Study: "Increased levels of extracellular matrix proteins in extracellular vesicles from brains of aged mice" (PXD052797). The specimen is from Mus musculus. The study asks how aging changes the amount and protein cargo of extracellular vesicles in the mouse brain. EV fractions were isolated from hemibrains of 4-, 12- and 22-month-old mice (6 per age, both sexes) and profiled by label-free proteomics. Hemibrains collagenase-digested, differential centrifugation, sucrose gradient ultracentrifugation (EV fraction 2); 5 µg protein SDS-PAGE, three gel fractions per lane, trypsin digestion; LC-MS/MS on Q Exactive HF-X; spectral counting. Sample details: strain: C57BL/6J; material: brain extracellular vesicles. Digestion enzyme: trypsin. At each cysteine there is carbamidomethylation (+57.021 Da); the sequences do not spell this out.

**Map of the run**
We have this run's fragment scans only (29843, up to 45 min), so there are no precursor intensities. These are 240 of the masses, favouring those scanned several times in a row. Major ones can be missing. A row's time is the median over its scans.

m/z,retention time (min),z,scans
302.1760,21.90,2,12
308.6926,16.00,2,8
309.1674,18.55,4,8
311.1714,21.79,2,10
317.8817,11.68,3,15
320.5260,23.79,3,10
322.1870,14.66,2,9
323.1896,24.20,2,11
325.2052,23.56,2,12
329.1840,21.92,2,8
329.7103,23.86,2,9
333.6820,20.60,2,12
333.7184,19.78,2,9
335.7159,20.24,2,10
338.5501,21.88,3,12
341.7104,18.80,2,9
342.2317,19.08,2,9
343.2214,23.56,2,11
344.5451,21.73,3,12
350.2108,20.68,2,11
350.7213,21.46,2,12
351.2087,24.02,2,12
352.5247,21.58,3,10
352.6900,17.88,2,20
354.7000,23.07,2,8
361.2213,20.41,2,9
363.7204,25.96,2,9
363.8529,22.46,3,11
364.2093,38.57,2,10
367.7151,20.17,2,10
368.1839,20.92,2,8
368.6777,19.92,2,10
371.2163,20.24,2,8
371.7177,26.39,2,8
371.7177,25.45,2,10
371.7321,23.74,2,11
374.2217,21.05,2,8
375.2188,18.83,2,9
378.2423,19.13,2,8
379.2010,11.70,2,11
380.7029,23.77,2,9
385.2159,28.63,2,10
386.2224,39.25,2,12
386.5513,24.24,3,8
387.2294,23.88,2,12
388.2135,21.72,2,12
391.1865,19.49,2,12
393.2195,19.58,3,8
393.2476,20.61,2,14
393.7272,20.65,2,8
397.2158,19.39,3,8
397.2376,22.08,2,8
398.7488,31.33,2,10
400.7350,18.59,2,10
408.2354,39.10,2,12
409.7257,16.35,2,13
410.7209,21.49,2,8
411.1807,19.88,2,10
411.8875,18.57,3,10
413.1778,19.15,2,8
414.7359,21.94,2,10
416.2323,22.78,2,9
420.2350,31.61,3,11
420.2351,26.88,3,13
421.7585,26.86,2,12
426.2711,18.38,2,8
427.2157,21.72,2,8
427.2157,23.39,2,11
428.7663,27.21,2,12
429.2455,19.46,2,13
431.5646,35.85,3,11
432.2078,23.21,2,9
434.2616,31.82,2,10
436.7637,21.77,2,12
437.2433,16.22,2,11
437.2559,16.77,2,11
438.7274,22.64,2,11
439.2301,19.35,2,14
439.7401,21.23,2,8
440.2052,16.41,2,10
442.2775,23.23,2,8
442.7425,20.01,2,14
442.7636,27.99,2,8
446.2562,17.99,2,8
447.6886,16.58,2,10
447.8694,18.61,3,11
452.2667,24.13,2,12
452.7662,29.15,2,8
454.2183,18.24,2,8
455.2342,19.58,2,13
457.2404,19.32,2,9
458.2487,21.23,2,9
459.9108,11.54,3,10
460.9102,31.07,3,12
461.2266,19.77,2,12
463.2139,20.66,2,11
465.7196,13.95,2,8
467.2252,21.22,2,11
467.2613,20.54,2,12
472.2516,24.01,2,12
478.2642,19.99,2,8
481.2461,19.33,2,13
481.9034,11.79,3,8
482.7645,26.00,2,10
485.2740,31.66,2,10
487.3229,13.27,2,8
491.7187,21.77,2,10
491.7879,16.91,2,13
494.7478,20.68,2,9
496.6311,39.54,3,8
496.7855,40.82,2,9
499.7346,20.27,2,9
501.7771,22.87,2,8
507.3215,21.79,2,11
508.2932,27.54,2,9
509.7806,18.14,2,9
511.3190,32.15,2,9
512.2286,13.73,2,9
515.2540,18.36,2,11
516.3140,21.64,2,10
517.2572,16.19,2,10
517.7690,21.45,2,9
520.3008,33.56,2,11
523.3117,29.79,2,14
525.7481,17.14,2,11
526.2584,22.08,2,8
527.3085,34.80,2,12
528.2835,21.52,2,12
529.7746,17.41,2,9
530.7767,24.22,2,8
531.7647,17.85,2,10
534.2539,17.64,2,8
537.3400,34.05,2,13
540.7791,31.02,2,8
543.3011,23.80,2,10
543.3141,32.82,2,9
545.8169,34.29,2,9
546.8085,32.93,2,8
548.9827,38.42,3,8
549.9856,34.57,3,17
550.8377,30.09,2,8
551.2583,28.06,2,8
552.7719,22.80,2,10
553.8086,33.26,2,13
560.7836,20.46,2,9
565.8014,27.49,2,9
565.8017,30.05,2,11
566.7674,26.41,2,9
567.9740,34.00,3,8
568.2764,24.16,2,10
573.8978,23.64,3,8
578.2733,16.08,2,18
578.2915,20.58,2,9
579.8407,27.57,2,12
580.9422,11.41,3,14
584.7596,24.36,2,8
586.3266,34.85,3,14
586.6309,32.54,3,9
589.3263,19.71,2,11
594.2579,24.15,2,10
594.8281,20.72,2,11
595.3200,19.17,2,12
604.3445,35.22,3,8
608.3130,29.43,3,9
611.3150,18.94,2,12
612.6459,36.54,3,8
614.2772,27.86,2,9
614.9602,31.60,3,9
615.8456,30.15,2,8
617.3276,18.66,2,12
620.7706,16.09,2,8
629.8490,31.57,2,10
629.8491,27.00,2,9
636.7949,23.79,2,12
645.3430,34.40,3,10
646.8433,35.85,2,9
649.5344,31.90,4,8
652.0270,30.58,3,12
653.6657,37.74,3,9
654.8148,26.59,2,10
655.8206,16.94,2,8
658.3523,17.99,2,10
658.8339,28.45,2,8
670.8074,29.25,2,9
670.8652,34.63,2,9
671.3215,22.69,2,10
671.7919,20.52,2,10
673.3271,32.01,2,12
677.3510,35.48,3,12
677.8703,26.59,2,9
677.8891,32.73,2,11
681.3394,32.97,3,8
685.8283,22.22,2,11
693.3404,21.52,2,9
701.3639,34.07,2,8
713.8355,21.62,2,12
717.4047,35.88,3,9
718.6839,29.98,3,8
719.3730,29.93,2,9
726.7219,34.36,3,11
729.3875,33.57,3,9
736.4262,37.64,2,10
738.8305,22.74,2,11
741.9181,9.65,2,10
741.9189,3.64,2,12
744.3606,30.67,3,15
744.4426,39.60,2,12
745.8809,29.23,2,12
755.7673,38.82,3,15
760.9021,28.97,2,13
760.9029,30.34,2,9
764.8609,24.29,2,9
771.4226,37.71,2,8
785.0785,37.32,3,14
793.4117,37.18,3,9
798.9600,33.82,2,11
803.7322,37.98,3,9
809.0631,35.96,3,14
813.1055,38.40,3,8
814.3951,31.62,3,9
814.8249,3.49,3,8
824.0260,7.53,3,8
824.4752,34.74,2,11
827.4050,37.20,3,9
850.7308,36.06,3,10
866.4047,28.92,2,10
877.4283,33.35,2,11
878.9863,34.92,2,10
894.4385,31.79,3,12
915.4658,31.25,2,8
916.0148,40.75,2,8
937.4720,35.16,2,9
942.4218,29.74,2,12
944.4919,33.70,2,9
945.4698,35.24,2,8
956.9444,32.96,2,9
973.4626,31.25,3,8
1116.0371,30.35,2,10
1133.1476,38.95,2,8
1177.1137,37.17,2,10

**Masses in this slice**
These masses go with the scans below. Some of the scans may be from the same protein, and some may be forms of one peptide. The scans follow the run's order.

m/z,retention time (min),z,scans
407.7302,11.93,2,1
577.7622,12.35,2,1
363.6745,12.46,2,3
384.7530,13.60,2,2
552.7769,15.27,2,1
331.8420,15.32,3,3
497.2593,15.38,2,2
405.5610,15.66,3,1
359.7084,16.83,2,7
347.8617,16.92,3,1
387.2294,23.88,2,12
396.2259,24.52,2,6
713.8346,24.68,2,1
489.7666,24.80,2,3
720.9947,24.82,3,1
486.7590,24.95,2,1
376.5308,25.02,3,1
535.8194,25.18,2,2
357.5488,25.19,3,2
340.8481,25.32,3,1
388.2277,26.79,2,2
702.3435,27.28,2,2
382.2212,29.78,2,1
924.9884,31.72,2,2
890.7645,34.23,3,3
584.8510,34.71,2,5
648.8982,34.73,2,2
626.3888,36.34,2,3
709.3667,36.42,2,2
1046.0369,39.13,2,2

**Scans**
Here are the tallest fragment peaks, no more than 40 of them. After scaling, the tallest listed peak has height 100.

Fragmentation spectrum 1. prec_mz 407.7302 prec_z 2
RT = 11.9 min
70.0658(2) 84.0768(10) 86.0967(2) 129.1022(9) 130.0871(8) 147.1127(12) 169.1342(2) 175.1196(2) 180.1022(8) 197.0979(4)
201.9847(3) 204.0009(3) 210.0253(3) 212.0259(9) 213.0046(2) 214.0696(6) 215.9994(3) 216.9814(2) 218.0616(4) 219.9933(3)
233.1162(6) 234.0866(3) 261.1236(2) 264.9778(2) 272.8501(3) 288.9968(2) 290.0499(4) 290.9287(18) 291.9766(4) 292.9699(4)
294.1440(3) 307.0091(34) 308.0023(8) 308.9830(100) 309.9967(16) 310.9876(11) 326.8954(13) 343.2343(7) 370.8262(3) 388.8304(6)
Peak labels: 70.0658 = immonium P | 129.1022 = y1-H2O | 130.0871 = y1-NH3 | 147.1127 = y1
Peptide call: GRPGQTAK
P(correct): 60%
Next best: none close
Source protein: Unconventional myosin-Va (Myo5a, Q99104), if the peptide is right

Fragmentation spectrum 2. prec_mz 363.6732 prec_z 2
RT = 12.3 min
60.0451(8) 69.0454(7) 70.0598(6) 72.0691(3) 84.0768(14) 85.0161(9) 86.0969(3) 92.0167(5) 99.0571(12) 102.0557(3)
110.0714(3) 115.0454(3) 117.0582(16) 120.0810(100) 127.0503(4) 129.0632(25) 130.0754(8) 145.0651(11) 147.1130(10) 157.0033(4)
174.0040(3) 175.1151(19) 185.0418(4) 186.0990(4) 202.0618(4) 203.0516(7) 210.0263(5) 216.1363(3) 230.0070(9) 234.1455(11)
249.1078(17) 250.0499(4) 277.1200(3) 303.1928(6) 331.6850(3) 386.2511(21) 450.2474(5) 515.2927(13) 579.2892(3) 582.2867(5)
Peak labels: 60.0451 = immonium S | 120.0810 = immonium F | 127.0503 = b2-H2O | 147.1130 = y1 | 216.1363 = y2-H2O | 234.1455 = y2 | 582.2867 = y6
Peptide call: GSGGSFSK
P(correct): 90%
Next best: none close
Source protein: Secretory carrier-associated membrane protein 5 (Scamp5, Q9JKD3)

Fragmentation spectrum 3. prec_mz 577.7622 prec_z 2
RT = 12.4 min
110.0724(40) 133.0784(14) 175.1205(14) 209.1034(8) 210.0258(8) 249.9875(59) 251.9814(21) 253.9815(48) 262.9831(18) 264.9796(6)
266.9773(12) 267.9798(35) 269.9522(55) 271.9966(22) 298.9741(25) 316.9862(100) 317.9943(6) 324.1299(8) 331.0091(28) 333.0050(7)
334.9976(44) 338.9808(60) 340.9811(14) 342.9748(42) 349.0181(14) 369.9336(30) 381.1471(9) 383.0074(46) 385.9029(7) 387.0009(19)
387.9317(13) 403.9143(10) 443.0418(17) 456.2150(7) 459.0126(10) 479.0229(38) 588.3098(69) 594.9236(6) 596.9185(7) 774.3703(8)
Peak labels: 110.0724 = immonium H | 175.1205 = y1 | 324.1299 = b6-NH3++ | 381.1471 = b3 | 456.2150 = y8++ | 588.3098 = y5 | 774.3703 = y7
Peptide call: DQHADPQTSR
P(correct): 90%
Next best: none close
Source protein: RasGAP-activating-like protein 1 (Rasal1, Q9Z268)

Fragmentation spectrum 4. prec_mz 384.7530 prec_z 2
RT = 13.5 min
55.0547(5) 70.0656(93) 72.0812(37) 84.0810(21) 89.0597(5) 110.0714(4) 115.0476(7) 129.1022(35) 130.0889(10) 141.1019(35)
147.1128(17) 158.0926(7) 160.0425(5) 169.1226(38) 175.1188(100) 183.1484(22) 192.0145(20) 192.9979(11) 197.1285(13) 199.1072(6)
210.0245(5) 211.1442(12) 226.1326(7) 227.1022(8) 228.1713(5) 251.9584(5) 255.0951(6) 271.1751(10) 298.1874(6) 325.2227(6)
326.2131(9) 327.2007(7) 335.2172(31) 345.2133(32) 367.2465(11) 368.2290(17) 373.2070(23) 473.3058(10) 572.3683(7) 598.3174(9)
Peak labels: 70.0656 = immonium P | 72.0812 = immonium V | 84.0810 = immonium K-NH3 | 129.1022 = y1-H2O | 130.0889 = y1-NH3 | 147.1128 = y1 | 197.1285 = b2 | 325.2227 = int. PVK | 326.2131 = y6-H2O++ | 327.2007 = y3-H2O | 335.2172 = y6++ | 345.2133 = y3 | 473.3058 = y4 | 572.3683 = y5
Peptide call: VPVKPTK
P(correct): 99%
Next best: none close
Source protein: Unconventional myosin-Va (Myo5a, Q99104)

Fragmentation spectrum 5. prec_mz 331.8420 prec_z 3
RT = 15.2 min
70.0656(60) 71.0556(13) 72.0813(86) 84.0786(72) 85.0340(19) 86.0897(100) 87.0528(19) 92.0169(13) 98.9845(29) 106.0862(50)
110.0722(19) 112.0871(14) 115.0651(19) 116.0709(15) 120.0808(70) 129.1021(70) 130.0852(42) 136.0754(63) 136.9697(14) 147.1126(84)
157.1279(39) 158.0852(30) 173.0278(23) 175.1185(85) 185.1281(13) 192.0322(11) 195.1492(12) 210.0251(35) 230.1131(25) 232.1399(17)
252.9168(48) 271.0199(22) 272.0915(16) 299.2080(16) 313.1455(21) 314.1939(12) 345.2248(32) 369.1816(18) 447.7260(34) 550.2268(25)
Peak labels: 72.0813 = immonium V | 112.0871 = immonium R-NH3 | 136.0754 = immonium Y | 175.1185 = y1 | 232.1399 = y2 | 345.2248 = y3 | 447.7260 = y7++ | 550.2268 = int. YRDD
Peptide call: VYRDDIGR
P(correct): 99%
Next best: none close
Source protein: AP-2 complex subunit mu (Ap2m1, P84091)

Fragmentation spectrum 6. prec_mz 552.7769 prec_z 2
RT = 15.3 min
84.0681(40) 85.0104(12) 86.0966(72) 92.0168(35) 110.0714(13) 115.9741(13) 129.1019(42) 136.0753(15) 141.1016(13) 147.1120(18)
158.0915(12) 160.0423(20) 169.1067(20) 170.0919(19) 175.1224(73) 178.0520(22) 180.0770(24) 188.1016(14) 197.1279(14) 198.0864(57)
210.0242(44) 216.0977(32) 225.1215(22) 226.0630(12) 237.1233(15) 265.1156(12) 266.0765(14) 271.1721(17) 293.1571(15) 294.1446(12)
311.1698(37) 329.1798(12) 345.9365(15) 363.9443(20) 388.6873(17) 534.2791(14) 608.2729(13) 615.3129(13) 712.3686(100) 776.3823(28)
Peak labels: 86.0966 = immonium L/I | 158.0915 = y1-NH3 | 175.1224 = y1 | 188.1016 = a2 | 198.0864 = b2-H2O | 216.0977 = b2 | 311.1698 = b3-H2O | 329.1798 = b3 | 388.6873 = y7++ | 608.2729 = y5 | 712.3686 = y7-CH4SO | 776.3823 = y7
Peptide call: QSIPATM(ox)NAR
P(correct): 90%
Next best: none close
Source protein: Tenascin-R (Tnr, Q8BYI9)

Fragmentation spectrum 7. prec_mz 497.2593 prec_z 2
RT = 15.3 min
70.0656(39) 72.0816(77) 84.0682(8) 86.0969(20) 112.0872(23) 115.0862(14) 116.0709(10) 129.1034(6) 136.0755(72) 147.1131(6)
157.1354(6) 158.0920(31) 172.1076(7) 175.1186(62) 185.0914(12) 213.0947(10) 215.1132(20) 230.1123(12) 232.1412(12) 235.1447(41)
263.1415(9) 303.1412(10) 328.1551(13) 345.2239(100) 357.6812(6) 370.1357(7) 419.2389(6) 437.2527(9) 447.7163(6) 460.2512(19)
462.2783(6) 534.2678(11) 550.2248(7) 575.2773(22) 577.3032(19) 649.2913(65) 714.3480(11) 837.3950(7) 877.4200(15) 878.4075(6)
Same neutral mass as scan 5, at another charge and at about the same time. The peaks in common include that scan's y1, y2 and y3.
Peak labels: 72.0816 = immonium V | 86.0969 = immonium L/I | 112.0872 = immonium R-NH3 | 136.0755 = immonium Y | 158.0920 = y1-NH3 | 175.1186 = y1 | 215.1132 = y2-NH3 | 232.1412 = y2 | 235.1447 = a2 | 263.1415 = b2 | 345.2239 = y3 | 357.6812 = y6-NH3++ | 419.2389 = b3 | 460.2512 = y4 | 534.2678 = b4 | 550.2248 = int. YRDD | 575.2773 = y5 | 649.2913 = b5 | 714.3480 = y6-NH3 | 877.4200 = y7-NH3
Peptide call: VYRDDIGR
P(correct): 99%
Next best: none close
Source protein: AP-2 complex subunit mu (Ap2m1, P84091)

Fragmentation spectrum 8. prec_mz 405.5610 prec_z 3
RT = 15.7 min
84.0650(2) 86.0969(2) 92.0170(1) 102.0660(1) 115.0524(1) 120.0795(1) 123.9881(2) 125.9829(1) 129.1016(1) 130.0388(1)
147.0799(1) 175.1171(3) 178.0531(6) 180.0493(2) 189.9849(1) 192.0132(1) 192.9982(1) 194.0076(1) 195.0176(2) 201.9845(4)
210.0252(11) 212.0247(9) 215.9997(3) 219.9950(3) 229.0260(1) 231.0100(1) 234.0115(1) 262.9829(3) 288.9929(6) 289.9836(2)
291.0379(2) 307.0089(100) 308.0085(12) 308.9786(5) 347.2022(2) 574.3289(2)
Peak labels: 86.0969 = immonium L/I | 175.1171 = y1 | 347.2022 = y3 | 574.3289 = y6
Peptide call: RKEEPGGLATR with an M+1 precursor
P(correct): 40%
Next best: none close
Source protein: RasGAP-activating-like protein 1 (Rasal1, Q9Z268), if the peptide is right

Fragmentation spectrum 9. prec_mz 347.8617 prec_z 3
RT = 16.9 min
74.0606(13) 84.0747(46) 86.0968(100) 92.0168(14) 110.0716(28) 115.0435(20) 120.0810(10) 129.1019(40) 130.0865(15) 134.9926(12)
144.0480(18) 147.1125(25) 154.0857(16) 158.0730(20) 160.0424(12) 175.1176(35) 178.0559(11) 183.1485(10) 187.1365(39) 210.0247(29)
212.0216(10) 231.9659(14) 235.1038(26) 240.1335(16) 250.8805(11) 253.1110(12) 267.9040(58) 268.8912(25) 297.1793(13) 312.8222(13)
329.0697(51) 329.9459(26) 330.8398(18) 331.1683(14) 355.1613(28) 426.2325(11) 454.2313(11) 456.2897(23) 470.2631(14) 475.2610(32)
Peak labels: 74.0606 = y1++ | 86.0968 = immonium L/I | 129.1019 = y1-H2O | 130.0865 = y1-NH3 | 147.1125 = y1 | 240.1335 = b2 | 355.1613 = b3 | 426.2325 = a4 | 454.2313 = b4 | 475.2610 = y4
Peptide call: (pyro)-QKDVLGDRK
P(correct): 90%
Next best: none close
Source protein: Unconventional myosin-Va (Myo5a, Q99104)

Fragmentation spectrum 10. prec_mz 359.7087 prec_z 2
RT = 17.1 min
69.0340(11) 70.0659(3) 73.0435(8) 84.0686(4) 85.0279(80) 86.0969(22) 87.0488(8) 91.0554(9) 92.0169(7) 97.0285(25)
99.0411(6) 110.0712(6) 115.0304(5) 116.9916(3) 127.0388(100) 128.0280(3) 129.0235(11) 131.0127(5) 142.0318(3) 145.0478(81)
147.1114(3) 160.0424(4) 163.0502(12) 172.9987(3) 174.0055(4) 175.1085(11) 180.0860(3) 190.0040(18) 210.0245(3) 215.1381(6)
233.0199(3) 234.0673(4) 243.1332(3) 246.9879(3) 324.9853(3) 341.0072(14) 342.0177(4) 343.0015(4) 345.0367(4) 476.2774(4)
Peak labels: none
Peptide call: no reliable match

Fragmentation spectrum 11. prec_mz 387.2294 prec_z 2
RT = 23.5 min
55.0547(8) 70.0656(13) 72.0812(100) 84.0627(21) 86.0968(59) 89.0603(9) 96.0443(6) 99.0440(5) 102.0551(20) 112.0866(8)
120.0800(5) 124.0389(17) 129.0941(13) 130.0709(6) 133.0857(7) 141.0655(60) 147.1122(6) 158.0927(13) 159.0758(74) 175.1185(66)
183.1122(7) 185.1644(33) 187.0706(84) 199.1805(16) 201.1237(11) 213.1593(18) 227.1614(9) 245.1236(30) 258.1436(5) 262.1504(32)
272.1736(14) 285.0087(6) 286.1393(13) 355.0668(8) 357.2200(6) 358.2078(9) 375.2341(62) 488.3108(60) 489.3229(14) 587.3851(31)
Peak labels: 72.0812 = immonium V | 86.0968 = immonium L/I | 102.0551 = immonium E | 112.0866 = immonium R-NH3 | 158.0927 = y1-NH3 | 159.0758 = a2 | 175.1185 = y1 | 183.1122 = int. IS-H2O | 185.1644 = int. VL-CO | 187.0706 = b2 | 201.1237 = int. IS | 213.1593 = int. VL | 245.1236 = y2-NH3 | 258.1436 = a3 | 262.1504 = y2 | 286.1393 = b3 | 357.2200 = y3-H2O | 358.2078 = y3-NH3 | 375.2341 = y3 | 587.3851 = y5
Peptide call: GEVLISR
P(correct): 98%
Next best: none close
Source protein: AP-2 complex subunit mu (Ap2m1, P84091) (or a close relative)

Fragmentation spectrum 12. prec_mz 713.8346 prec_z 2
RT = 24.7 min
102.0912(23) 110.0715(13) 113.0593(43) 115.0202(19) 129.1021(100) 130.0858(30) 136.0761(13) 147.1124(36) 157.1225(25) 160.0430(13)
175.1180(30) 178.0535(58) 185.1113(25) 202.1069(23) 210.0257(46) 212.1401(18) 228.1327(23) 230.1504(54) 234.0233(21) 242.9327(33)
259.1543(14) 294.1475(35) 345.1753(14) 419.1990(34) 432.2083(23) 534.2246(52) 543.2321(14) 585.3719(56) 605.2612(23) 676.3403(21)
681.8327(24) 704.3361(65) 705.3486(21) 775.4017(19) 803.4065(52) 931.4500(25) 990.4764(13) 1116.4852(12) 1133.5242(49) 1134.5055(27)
Peak labels: 129.1021 = y1-H2O | 130.0858 = y1-NH3 | 147.1124 = y1 | 230.1504 = y2-CH4SO | 294.1475 = y2 | 345.1753 = y3-CH4SO | 419.1990 = b3 | 432.2083 = y4-CH4SO | 534.2246 = b4 | 605.2612 = b5 | 676.3403 = a6 | 681.8327 = p-CH4SO++ | 704.3361 = b6 | 803.4065 = b7 | 931.4500 = b8 | 1116.4852 = b10-NH3 | 1133.5242 = b10
Peptide call: RFDDAVVQSDM(ox)K
P(correct): 99%
Next best: none close
Source protein: Heat shock cognate 71 kDa protein (Hspa8, P63017)

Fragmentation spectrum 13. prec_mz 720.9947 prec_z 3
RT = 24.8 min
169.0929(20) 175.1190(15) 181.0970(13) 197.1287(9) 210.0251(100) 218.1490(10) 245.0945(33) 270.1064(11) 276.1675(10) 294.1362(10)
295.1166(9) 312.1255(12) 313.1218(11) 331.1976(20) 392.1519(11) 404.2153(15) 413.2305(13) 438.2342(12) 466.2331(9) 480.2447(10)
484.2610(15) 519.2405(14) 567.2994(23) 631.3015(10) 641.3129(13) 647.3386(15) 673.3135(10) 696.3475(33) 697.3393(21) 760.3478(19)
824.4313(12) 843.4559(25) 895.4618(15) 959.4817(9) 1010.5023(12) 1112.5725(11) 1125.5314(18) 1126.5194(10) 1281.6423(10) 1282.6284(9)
Peak labels: 175.1190 = y1 | 276.1675 = y2 | 312.1255 = b4-H2O | 313.1218 = b4-NH3 | 413.2305 = y3 | 480.2447 = y8++ | 484.2610 = y4 | 567.2994 = y5-CH4SO | 631.3015 = y5 | 641.3129 = y12-CH4SO++ | 673.3135 = y12++ | 696.3475 = y6-CH4SO | 760.3478 = y6 | 959.4817 = y8 | 1010.5023 = y9-CH4SO | 1125.5314 = y10-CH4SO
Peptide call: QGGSPM(ox)IEGVDDAKEM(ox)AHTR
P(correct): 90%
Next best: none close
Source protein: Unconventional myosin-Va (Myo5a, Q99104)

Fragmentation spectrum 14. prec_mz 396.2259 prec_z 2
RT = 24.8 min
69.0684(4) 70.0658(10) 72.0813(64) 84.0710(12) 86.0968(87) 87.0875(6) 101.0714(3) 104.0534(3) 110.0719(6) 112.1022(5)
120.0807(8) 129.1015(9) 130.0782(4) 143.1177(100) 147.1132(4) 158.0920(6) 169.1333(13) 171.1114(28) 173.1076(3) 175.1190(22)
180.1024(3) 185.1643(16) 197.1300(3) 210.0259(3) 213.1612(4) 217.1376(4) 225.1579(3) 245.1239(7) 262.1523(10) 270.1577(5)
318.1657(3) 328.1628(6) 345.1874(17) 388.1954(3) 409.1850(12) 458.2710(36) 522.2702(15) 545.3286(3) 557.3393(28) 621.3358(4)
Peak labels: 72.0813 = immonium V | 86.0968 = immonium L/I | 104.0534 = immonium M | 143.1177 = a2 | 158.0920 = y1-NH3 | 171.1114 = b2 | 175.1190 = y1 | 185.1643 = int. LV-CO | 213.1612 = int. LV | 245.1239 = y2-NH3 | 262.1523 = y2 | 345.1874 = y3-CH4SO | 409.1850 = y3 | 458.2710 = y4-CH4SO | 522.2702 = y4 | 557.3393 = y5-CH4SO | 621.3358 = y5
Peptide call: GLVLM(ox)SR
P(correct): 99%
Next best: none close
Source protein: Calnexin (Canx, P35564)

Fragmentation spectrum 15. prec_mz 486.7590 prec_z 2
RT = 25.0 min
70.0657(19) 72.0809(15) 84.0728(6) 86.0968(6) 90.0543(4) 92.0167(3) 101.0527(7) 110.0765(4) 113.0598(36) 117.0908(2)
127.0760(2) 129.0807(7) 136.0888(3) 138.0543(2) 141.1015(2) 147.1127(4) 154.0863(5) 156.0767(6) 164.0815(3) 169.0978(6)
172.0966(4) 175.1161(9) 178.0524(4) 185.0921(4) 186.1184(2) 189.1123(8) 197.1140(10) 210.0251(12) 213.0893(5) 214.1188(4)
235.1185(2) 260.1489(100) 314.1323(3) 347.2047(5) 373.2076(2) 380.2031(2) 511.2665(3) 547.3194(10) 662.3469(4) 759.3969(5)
Peak labels: 70.0657 = immonium P | 72.0809 = immonium V | 175.1161 = y1 | 214.1188 = b2 | 314.1323 = int. PDT | 347.2047 = y3 | 373.2076 = int. TVTA | 380.2031 = y7++ | 547.3194 = y5 | 662.3469 = y6 | 759.3969 = y7
Peptide call: VNPDTVTAR
P(correct): 99%
Next best: none close
Source protein: Transmembrane protein 74B (Tmem74b, Q8BRL3)

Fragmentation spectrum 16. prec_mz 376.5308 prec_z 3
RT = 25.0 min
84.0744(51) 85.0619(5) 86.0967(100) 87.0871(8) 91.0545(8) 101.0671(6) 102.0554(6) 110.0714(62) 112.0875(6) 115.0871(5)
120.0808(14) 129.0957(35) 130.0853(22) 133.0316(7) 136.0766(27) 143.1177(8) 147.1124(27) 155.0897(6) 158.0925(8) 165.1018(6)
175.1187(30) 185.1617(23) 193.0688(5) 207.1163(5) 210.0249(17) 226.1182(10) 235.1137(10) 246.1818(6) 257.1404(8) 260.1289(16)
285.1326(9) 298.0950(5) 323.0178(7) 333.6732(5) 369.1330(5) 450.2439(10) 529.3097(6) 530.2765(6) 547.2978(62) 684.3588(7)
Peak labels: 86.0967 = immonium L/I | 110.0714 = immonium H | 112.0875 = immonium R-NH3 | 120.0808 = immonium F | 158.0925 = y1-NH3 | 175.1187 = y1 | 185.1617 = a2 | 226.1182 = int. PGA | 298.0950 = int. CH | 369.1330 = int. ACH | 450.2439 = y4 | 530.2765 = y5-NH3 | 547.2978 = y5 | 684.3588 = y6
Peptide call: LVACHPGAFR
P(correct): 90%
Next best: none close
Source protein: RasGAP-activating-like protein 1 (Rasal1, Q9Z268)

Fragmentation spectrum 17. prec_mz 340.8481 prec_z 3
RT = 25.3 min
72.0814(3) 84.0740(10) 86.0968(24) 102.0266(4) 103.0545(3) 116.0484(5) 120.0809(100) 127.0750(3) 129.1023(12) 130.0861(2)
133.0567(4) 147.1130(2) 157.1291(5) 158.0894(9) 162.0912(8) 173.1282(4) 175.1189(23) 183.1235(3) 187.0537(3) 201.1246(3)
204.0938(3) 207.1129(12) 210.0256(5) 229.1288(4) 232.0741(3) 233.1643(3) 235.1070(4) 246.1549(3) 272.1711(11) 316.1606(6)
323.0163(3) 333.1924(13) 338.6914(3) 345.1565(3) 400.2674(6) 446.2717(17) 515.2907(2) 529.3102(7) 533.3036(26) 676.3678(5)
Peak labels: 86.0968 = immonium L/I | 120.0809 = immonium F | 158.0894 = y1-NH3 | 175.1189 = y1 | 232.0741 = b2 | 272.1711 = y2 | 338.6914 = y5++ | 345.1565 = b3 | 400.2674 = y3 | 529.3102 = y4 | 676.3678 = y5
Peptide call: CALFEKPR
P(correct): 99%
Next best: none close
Source protein: Unconventional myosin-Va (Myo5a, Q99104)

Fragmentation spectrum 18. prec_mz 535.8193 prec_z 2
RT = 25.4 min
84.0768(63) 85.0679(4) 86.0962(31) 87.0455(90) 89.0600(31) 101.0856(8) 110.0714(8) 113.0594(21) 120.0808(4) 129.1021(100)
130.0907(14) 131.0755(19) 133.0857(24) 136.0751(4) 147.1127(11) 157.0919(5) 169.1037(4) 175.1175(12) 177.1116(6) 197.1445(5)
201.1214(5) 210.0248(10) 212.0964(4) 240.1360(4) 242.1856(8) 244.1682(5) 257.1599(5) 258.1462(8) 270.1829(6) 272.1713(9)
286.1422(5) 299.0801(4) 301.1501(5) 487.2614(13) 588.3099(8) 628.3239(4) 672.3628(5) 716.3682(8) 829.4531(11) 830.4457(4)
Peak labels: 86.0962 = immonium L/I | 175.1175 = y1 | 242.1856 = b2 | 286.1422 = y6-NH3++ | 487.2614 = y5 | 588.3099 = y6 | 716.3682 = y7 | 829.4531 = y8
Peptide call: IKLQTPASGR
P(correct): 98%
Next best: none close
Source protein: Peroxiredoxin-like 2A (Prxl2a, Q9CYH2)

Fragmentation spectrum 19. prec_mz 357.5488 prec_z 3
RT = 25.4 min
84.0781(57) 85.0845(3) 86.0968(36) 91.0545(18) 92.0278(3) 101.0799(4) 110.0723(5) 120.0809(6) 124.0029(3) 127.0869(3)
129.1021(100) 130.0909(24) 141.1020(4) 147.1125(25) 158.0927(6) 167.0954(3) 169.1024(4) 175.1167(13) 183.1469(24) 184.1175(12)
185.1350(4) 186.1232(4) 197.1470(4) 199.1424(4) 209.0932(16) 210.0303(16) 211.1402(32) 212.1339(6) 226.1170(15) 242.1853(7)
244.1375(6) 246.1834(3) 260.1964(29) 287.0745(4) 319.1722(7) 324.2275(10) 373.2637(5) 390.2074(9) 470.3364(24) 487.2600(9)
The same neutral mass as scan 18, at another charge and at about the same time. The peaks in common include scan 18's b2, y1 and y5.
Peak labels: 86.0968 = immonium L/I | 158.0927 = y1-NH3 | 175.1167 = y1 | 242.1853 = b2 | 244.1375 = y5++ | 319.1722 = y3 | 390.2074 = y4 | 487.2600 = y5
Peptide call: IKLQTPASGR
P(correct): 99%
Next best: none close
Source protein: Peroxiredoxin-like 2A (Prxl2a, Q9CYH2)

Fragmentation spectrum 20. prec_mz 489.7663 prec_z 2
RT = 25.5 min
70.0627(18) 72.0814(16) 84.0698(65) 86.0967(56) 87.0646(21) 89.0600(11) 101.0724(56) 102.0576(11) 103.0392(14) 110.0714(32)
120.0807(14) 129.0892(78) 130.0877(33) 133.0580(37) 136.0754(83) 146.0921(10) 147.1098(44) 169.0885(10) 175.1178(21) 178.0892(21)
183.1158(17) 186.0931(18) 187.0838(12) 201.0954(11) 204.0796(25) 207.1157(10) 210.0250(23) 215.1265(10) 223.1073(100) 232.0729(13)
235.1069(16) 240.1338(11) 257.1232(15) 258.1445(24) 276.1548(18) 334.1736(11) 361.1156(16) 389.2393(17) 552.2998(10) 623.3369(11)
Peak labels: 72.0814 = immonium V | 86.0967 = immonium L/I | 101.0724 = a2 | 130.0877 = y1-NH3 | 136.0754 = immonium Y | 257.1232 = b3 | 258.1445 = y2-H2O | 276.1548 = y2 | 334.1736 = int. VAY | 389.2393 = y3 | 552.2998 = y4 | 623.3369 = y5
Peptide call: AGQVAYLEK
P(correct): 99%
Next best: none close
Source protein: Unconventional myosin-Va (Myo5a, Q99104) (or a close relative)

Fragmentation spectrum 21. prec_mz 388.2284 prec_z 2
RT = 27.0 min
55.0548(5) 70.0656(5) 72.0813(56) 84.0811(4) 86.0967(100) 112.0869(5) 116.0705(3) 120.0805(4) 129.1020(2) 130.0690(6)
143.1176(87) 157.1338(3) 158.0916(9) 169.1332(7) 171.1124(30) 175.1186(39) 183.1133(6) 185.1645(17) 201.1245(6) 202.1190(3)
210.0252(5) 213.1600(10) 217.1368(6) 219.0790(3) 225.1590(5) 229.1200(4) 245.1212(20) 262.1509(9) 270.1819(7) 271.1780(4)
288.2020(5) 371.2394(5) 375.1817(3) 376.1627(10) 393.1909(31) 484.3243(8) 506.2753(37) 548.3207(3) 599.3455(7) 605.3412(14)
Relative to scan 14, the neutral mass is about 16.00 Da lighter. Shared peaks include scan 14's b2, y1 and y2. Shifted by that mass: that scan's y3 to 393.1909, y4 to 506.2753, y5 to 605.3412.
Peak labels: 72.0813 = immonium V | 86.0967 = immonium L/I | 112.0869 = immonium R-NH3 | 143.1176 = a2 | 158.0916 = y1-NH3 | 171.1124 = b2 | 175.1186 = y1 | 185.1645 = int. LV-CO | 213.1600 = int. LV | 219.0790 = int. MS | 245.1212 = y2-NH3 | 262.1509 = y2 | 270.1819 = b3 | 375.1817 = y3-H2O | 376.1627 = y3-NH3 | 393.1909 = y3 | 506.2753 = y4 | 605.3412 = y5
Peptide call: GLVLMSR
P(correct): 99%
Next best: none close
Source protein: Calnexin (Canx, P35564)

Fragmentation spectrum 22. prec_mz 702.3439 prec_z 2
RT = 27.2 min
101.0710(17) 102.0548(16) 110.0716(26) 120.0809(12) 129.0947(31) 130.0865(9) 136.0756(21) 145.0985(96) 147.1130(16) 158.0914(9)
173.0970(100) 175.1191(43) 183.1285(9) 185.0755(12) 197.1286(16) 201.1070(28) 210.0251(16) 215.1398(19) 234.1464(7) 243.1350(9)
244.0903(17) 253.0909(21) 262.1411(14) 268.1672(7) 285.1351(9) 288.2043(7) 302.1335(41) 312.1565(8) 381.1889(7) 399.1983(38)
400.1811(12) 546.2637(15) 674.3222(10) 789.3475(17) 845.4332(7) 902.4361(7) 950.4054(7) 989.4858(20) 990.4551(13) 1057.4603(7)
Peak labels: 101.0710 = immonium Q | 102.0548 = immonium E | 110.0716 = immonium H | 120.0809 = immonium F | 130.0865 = y1-NH3 | 145.0985 = a2 | 147.1130 = y1 | 215.1398 = int. EL-CO | 243.1350 = int. EL | 244.0903 = int. DQ | 253.0909 = int. HD | 262.1411 = y2 | 285.1351 = int. FH | 302.1335 = b3 | 381.1889 = y3-H2O | 399.1983 = y3 | 546.2637 = y4 | 674.3222 = y5 | 789.3475 = y6 | 902.4361 = y7 | 989.4858 = y8
Peptide call: TAELSLDQFHDK
P(correct): 99%
Next best: none close
Source protein: Calnexin (Canx, P35564)

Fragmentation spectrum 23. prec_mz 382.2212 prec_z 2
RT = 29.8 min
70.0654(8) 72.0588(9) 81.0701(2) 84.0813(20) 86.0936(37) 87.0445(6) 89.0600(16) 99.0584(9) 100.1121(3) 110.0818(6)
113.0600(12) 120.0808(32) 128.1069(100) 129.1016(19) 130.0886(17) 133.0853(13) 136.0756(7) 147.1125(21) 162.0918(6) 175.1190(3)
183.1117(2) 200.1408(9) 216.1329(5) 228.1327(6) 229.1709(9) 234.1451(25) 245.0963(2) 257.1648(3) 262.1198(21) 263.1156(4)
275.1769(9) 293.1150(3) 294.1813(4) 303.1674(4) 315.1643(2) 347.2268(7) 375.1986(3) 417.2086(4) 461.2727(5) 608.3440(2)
Peak labels: 84.0813 = immonium K-NH3 | 86.0936 = immonium L/I | 129.1016 = y1-H2O | 130.0886 = y1-NH3 | 147.1125 = y1 | 216.1329 = b2 | 228.1327 = int. GGL | 234.1451 = y2 | 303.1674 = b3 | 315.1643 = int. SGGL | 347.2268 = y3 | 417.2086 = b5 | 461.2727 = y5
Peptide call: KSSGGLSK
P(correct): 90%
Next best: none close
Source protein: Outer dynein arm-docking complex subunit 4 (Odad4, Q9D4B2)

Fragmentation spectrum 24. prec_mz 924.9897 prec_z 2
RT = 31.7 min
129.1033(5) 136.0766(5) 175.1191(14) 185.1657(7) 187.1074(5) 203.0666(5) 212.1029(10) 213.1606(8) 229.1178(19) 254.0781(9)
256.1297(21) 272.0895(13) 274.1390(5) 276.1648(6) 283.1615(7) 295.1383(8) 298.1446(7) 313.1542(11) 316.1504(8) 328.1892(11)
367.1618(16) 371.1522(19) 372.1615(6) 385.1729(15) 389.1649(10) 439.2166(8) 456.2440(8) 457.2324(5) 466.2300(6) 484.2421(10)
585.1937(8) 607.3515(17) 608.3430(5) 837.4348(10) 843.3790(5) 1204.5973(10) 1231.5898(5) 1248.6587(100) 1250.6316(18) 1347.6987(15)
Peak labels: 175.1191 = y1 | 187.1074 = int. SV | 203.0666 = int. DS | 212.1029 = int. PN | 229.1178 = b2 | 256.1297 = int. SSV-H2O | 274.1390 = int. SSV | 276.1648 = y2 | 298.1446 = b3-H2O | 316.1504 = b3 | 385.1729 = b4-H2O | 389.1649 = int. DSSV | 484.2421 = b5-H2O | 607.3515 = y5 | 837.4348 = y7 | 1248.6587 = y11
Peptide call: LDSSVVPNTVTEFAITR
P(correct): 90%
Next best: none close
Source protein: Tenascin-R (Tnr, Q8BYI9)

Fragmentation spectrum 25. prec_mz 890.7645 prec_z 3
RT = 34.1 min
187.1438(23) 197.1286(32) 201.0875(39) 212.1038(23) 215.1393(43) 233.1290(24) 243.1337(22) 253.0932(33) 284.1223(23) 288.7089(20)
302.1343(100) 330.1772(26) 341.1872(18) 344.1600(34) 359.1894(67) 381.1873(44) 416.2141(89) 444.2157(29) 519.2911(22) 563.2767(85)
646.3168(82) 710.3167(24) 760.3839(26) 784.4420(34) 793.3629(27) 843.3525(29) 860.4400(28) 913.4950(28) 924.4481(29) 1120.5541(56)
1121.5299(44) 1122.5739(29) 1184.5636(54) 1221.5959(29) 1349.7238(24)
Peak labels: 284.1223 = b3-H2O | 302.1343 = b3 | 359.1894 = y3 | 381.1873 = int. HDK | 416.2141 = y4 | 563.2767 = y5 | 646.3168 = y6-CH4SO | 710.3167 = y6 | 924.4481 = y8 | 1184.5636 = y10
Peptide call: TAELSLDQFHDKTPYTIM(ox)FGPDK
P(correct): 90%
Next best: none close
Source protein: Calnexin (Canx, P35564)

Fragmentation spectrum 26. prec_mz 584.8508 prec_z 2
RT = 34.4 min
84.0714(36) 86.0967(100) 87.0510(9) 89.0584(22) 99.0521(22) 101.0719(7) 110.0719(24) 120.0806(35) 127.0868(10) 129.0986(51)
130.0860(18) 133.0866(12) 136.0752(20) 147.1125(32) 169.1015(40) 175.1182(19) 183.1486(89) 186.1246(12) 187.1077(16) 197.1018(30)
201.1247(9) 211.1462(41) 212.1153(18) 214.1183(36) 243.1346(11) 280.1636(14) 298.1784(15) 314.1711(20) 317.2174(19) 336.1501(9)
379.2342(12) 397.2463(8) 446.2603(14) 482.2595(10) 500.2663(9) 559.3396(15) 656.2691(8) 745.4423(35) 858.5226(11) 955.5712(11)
Peak labels: 86.0967 = immonium L/I | 130.0860 = y1-NH3 | 147.1125 = y1 | 186.1246 = a2 | 214.1183 = b2 | 314.1711 = int. LEA | 317.2174 = y3 | 397.2463 = int. PLSV | 446.2603 = y4 | 559.3396 = y5 | 745.4423 = y7 | 858.5226 = y8 | 955.5712 = y9
Peptide call: VNPLSVLEAVK
P(correct): 99%
Next best: none close
Source protein: Peroxiredoxin-like 2A (Prxl2a, Q9CYH2)

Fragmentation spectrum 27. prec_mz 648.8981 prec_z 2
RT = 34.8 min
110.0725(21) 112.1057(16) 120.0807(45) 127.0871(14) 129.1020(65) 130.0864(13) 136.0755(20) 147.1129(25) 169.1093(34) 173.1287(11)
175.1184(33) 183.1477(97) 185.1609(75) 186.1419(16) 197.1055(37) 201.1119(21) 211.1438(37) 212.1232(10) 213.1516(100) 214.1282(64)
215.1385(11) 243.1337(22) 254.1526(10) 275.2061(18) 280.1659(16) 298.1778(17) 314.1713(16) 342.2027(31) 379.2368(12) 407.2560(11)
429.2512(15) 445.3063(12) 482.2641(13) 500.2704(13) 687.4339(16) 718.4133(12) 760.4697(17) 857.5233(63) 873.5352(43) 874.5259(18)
Compared with scan 26, this peptide measures about 128.09 Da heavier. The peaks in common include scan 26's y1. Moved by the same mass: that scan's y3 to 445.3063 (y4 here), y5 to 687.4339 (y6 here), y7 to 873.5352 (y8 here).
Peak labels: 129.1020 = y1-H2O | 130.0864 = y1-NH3 | 147.1129 = y1 | 275.2061 = y2 | 445.3063 = y4 | 687.4339 = y6 | 873.5352 = y8
Peptide call: VNPLSVLEAVKK
P(correct): 90%
Next best: none close
Source protein: Peroxiredoxin-like 2A (Prxl2a, Q9CYH2)

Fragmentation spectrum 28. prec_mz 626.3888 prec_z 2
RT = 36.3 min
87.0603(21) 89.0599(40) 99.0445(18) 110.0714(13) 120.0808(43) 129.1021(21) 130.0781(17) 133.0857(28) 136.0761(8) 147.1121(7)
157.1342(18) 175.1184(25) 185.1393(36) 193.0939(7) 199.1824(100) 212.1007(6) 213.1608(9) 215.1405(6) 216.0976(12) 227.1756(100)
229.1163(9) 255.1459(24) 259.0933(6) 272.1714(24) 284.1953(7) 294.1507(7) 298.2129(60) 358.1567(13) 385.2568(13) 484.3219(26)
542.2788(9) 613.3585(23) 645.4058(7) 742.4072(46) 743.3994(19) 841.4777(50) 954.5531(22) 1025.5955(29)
Peak labels: 175.1184 = y1 | 199.1824 = a2 | 213.1608 = int. LV | 227.1756 = b2 | 229.1163 = int. VE | 255.1459 = y2-NH3 | 259.0933 = int. EE | 272.1714 = y2 | 284.1953 = int. ALV | 298.2129 = b3 | 358.1567 = int. VEE | 385.2568 = y3 | 484.3219 = y4 | 613.3585 = y5 | 742.4072 = y6 | 841.4777 = y7 | 954.5531 = y8 | 1025.5955 = y9
Peptide call: LLALVEEVLPR
P(correct): 99%
Next best: none close
Source protein: Podocalyxin-like protein 2 (Podxl2, Q8CAE9)

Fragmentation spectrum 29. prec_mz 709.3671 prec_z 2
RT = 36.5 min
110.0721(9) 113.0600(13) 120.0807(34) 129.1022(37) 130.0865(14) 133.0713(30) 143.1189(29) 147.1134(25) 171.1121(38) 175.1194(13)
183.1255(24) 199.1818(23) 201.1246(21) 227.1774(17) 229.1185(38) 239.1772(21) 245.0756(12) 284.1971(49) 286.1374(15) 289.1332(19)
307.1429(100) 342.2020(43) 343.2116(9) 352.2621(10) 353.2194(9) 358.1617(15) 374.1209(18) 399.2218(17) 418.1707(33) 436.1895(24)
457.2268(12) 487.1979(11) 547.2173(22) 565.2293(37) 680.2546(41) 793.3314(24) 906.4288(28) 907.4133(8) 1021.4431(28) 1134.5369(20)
Peak labels: 129.1022 = y1-H2O | 130.0865 = y1-NH3 | 143.1189 = a2 | 147.1134 = y1 | 171.1121 = b2 | 199.1818 = int. IL-CO | 201.1246 = int. LD-CO | 227.1774 = int. IL | 229.1185 = int. LD | 245.0756 = int. DE | 284.1971 = b3 | 289.1332 = y2-H2O | 307.1429 = y2 | 342.2020 = int. ILD | 358.1617 = int. LDE | 374.1209 = int. DEE | 399.2218 = int. GILD | 418.1707 = y3-H2O | 436.1895 = y3 | 457.2268 = int. DLLD | 547.2173 = y4-H2O | 565.2293 = y4 | 680.2546 = y5 | 793.3314 = y6 | 906.4288 = y7 | 1021.4431 = y8 | 1134.5369 = y9
Peptide call: LGILDLLDEECK
P(correct): 99%
Next best: none close
Source protein: Unconventional myosin-Va (Myo5a, Q99104) (or a close relative)

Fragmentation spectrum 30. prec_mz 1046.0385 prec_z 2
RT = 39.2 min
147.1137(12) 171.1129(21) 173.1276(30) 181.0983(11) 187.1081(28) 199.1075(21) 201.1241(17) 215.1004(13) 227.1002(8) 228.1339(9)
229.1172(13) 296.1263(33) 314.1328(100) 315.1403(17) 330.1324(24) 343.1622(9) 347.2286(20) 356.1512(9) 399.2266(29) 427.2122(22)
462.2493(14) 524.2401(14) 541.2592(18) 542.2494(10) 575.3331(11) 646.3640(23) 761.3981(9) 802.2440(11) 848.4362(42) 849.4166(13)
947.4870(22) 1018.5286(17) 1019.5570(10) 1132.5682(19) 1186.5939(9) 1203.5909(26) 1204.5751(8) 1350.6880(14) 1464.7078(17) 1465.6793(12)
Peak labels: 147.1137 = y1 | 173.1276 = a2 | 201.1241 = b2 | 314.1328 = int. PTD | 347.2286 = y3 | 399.2266 = b4 | 427.2122 = int. PTDI | 462.2493 = y4 | 541.2592 = int. PTDIN | 575.3331 = y5 | 646.3640 = y6 | 761.3981 = y7 | 848.4362 = y8 | 947.4870 = y9 | 1018.5286 = y10 | 1132.5682 = y11 | 1186.5939 = y12-NH3 | 1203.5909 = y12 | 1350.6880 = y13 | 1464.7078 = y14
Peptide call: TVPTDINFANAVSDALDSLK
P(correct): 99%
Next best: none close
Source protein: Glycerophosphocholine cholinephosphodiesterase ENPP6 (Enpp6, Q8BGN3)

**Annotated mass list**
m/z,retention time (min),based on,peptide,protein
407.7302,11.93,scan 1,GRPGQTAK (uncertain),"Myo5a, if the peptide is right"
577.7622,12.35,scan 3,DQHADPQTSR,Rasal1
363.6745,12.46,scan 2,GSGGSFSK,Scamp5
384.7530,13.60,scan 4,VPVKPTK,Myo5a
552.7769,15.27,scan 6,QSIPATM(ox)NAR,Tnr
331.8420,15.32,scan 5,VYRDDIGR,Ap2m1
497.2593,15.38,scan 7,VYRDDIGR,Ap2m1
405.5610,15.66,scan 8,RKEEPGGLATR with an M+1 precursor (only a guess),"Rasal1, if the peptide is right"
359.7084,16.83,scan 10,unlabelled,-
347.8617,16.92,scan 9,(pyro)-QKDVLGDRK,Myo5a
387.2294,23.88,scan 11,GEVLISR,Ap2m1 (or a close relative)
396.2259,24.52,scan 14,GLVLM(ox)SR,Canx
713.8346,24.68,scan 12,RFDDAVVQSDM(ox)K,Hspa8
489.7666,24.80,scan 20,AGQVAYLEK,Myo5a (or a close relative)
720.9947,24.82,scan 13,QGGSPM(ox)IEGVDDAKEM(ox)AHTR,Myo5a
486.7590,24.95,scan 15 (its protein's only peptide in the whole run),VNPDTVTAR,Tmem74b (rests on one peptide)
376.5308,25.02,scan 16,LVACHPGAFR,Rasal1
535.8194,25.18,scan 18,IKLQTPASGR,Prxl2a
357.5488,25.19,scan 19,IKLQTPASGR,Prxl2a
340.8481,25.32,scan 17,CALFEKPR,Myo5a
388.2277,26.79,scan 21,GLVLMSR,Canx
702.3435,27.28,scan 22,TAELSLDQFHDK,Canx
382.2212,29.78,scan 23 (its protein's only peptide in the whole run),KSSGGLSK,Odad4 (rests on one peptide)
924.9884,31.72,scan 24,LDSSVVPNTVTEFAITR,Tnr
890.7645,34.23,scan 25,TAELSLDQFHDKTPYTIM(ox)FGPDK,Canx
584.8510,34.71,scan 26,VNPLSVLEAVK,Prxl2a
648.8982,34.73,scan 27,VNPLSVLEAVKK,Prxl2a
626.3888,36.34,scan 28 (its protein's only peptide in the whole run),LLALVEEVLPR,Podxl2 (rests on one peptide)
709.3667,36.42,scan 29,LGILDLLDEECK,Myo5a (or a close relative)
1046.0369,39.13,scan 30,TVPTDINFANAVSDALDSLK,Enpp6

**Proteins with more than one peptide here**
- Scans 3 and 16: 2 peptides of RasGAP-activating-like protein 1 (Rasal1, Q9Z268). These scans cover residues 487-496 and 678-687 of its 799 residues. Scan 8 may belong here too.
- Scans 4, 9, 13, 17, 20 and 29: 6 peptides of Unconventional myosin-Va (Myo5a, Q99104). These scans cover residues 290-309, 503-514, 535-542, 615-621, 716-724 and 752-760 of its 1853 residues. 2 of the peptides could also come from a close relative. Scan 1 may belong here too.
- Scans 5, 7 and 11: 2 peptides of AP-2 complex subunit mu (Ap2m1, P84091). These scans cover residues 12-26 of its 435 residues. 1 of the peptides could also come from a close relative.
- Scans 6 and 24: 2 peptides of Tenascin-R (Tnr, Q8BYI9). These scans cover residues 674-683 and 906-922 of its 1358 residues.
- Scans 14, 21, 22 and 25: 3 peptides of Calnexin (Canx, P35564). These scans cover residues 120-126 and 172-194 of its 591 residues.
- Scans 18, 19, 26 and 27: 3 peptides of Peroxiredoxin-like 2A (Prxl2a, Q9CYH2). These scans cover residues 196-217 of its 218 residues.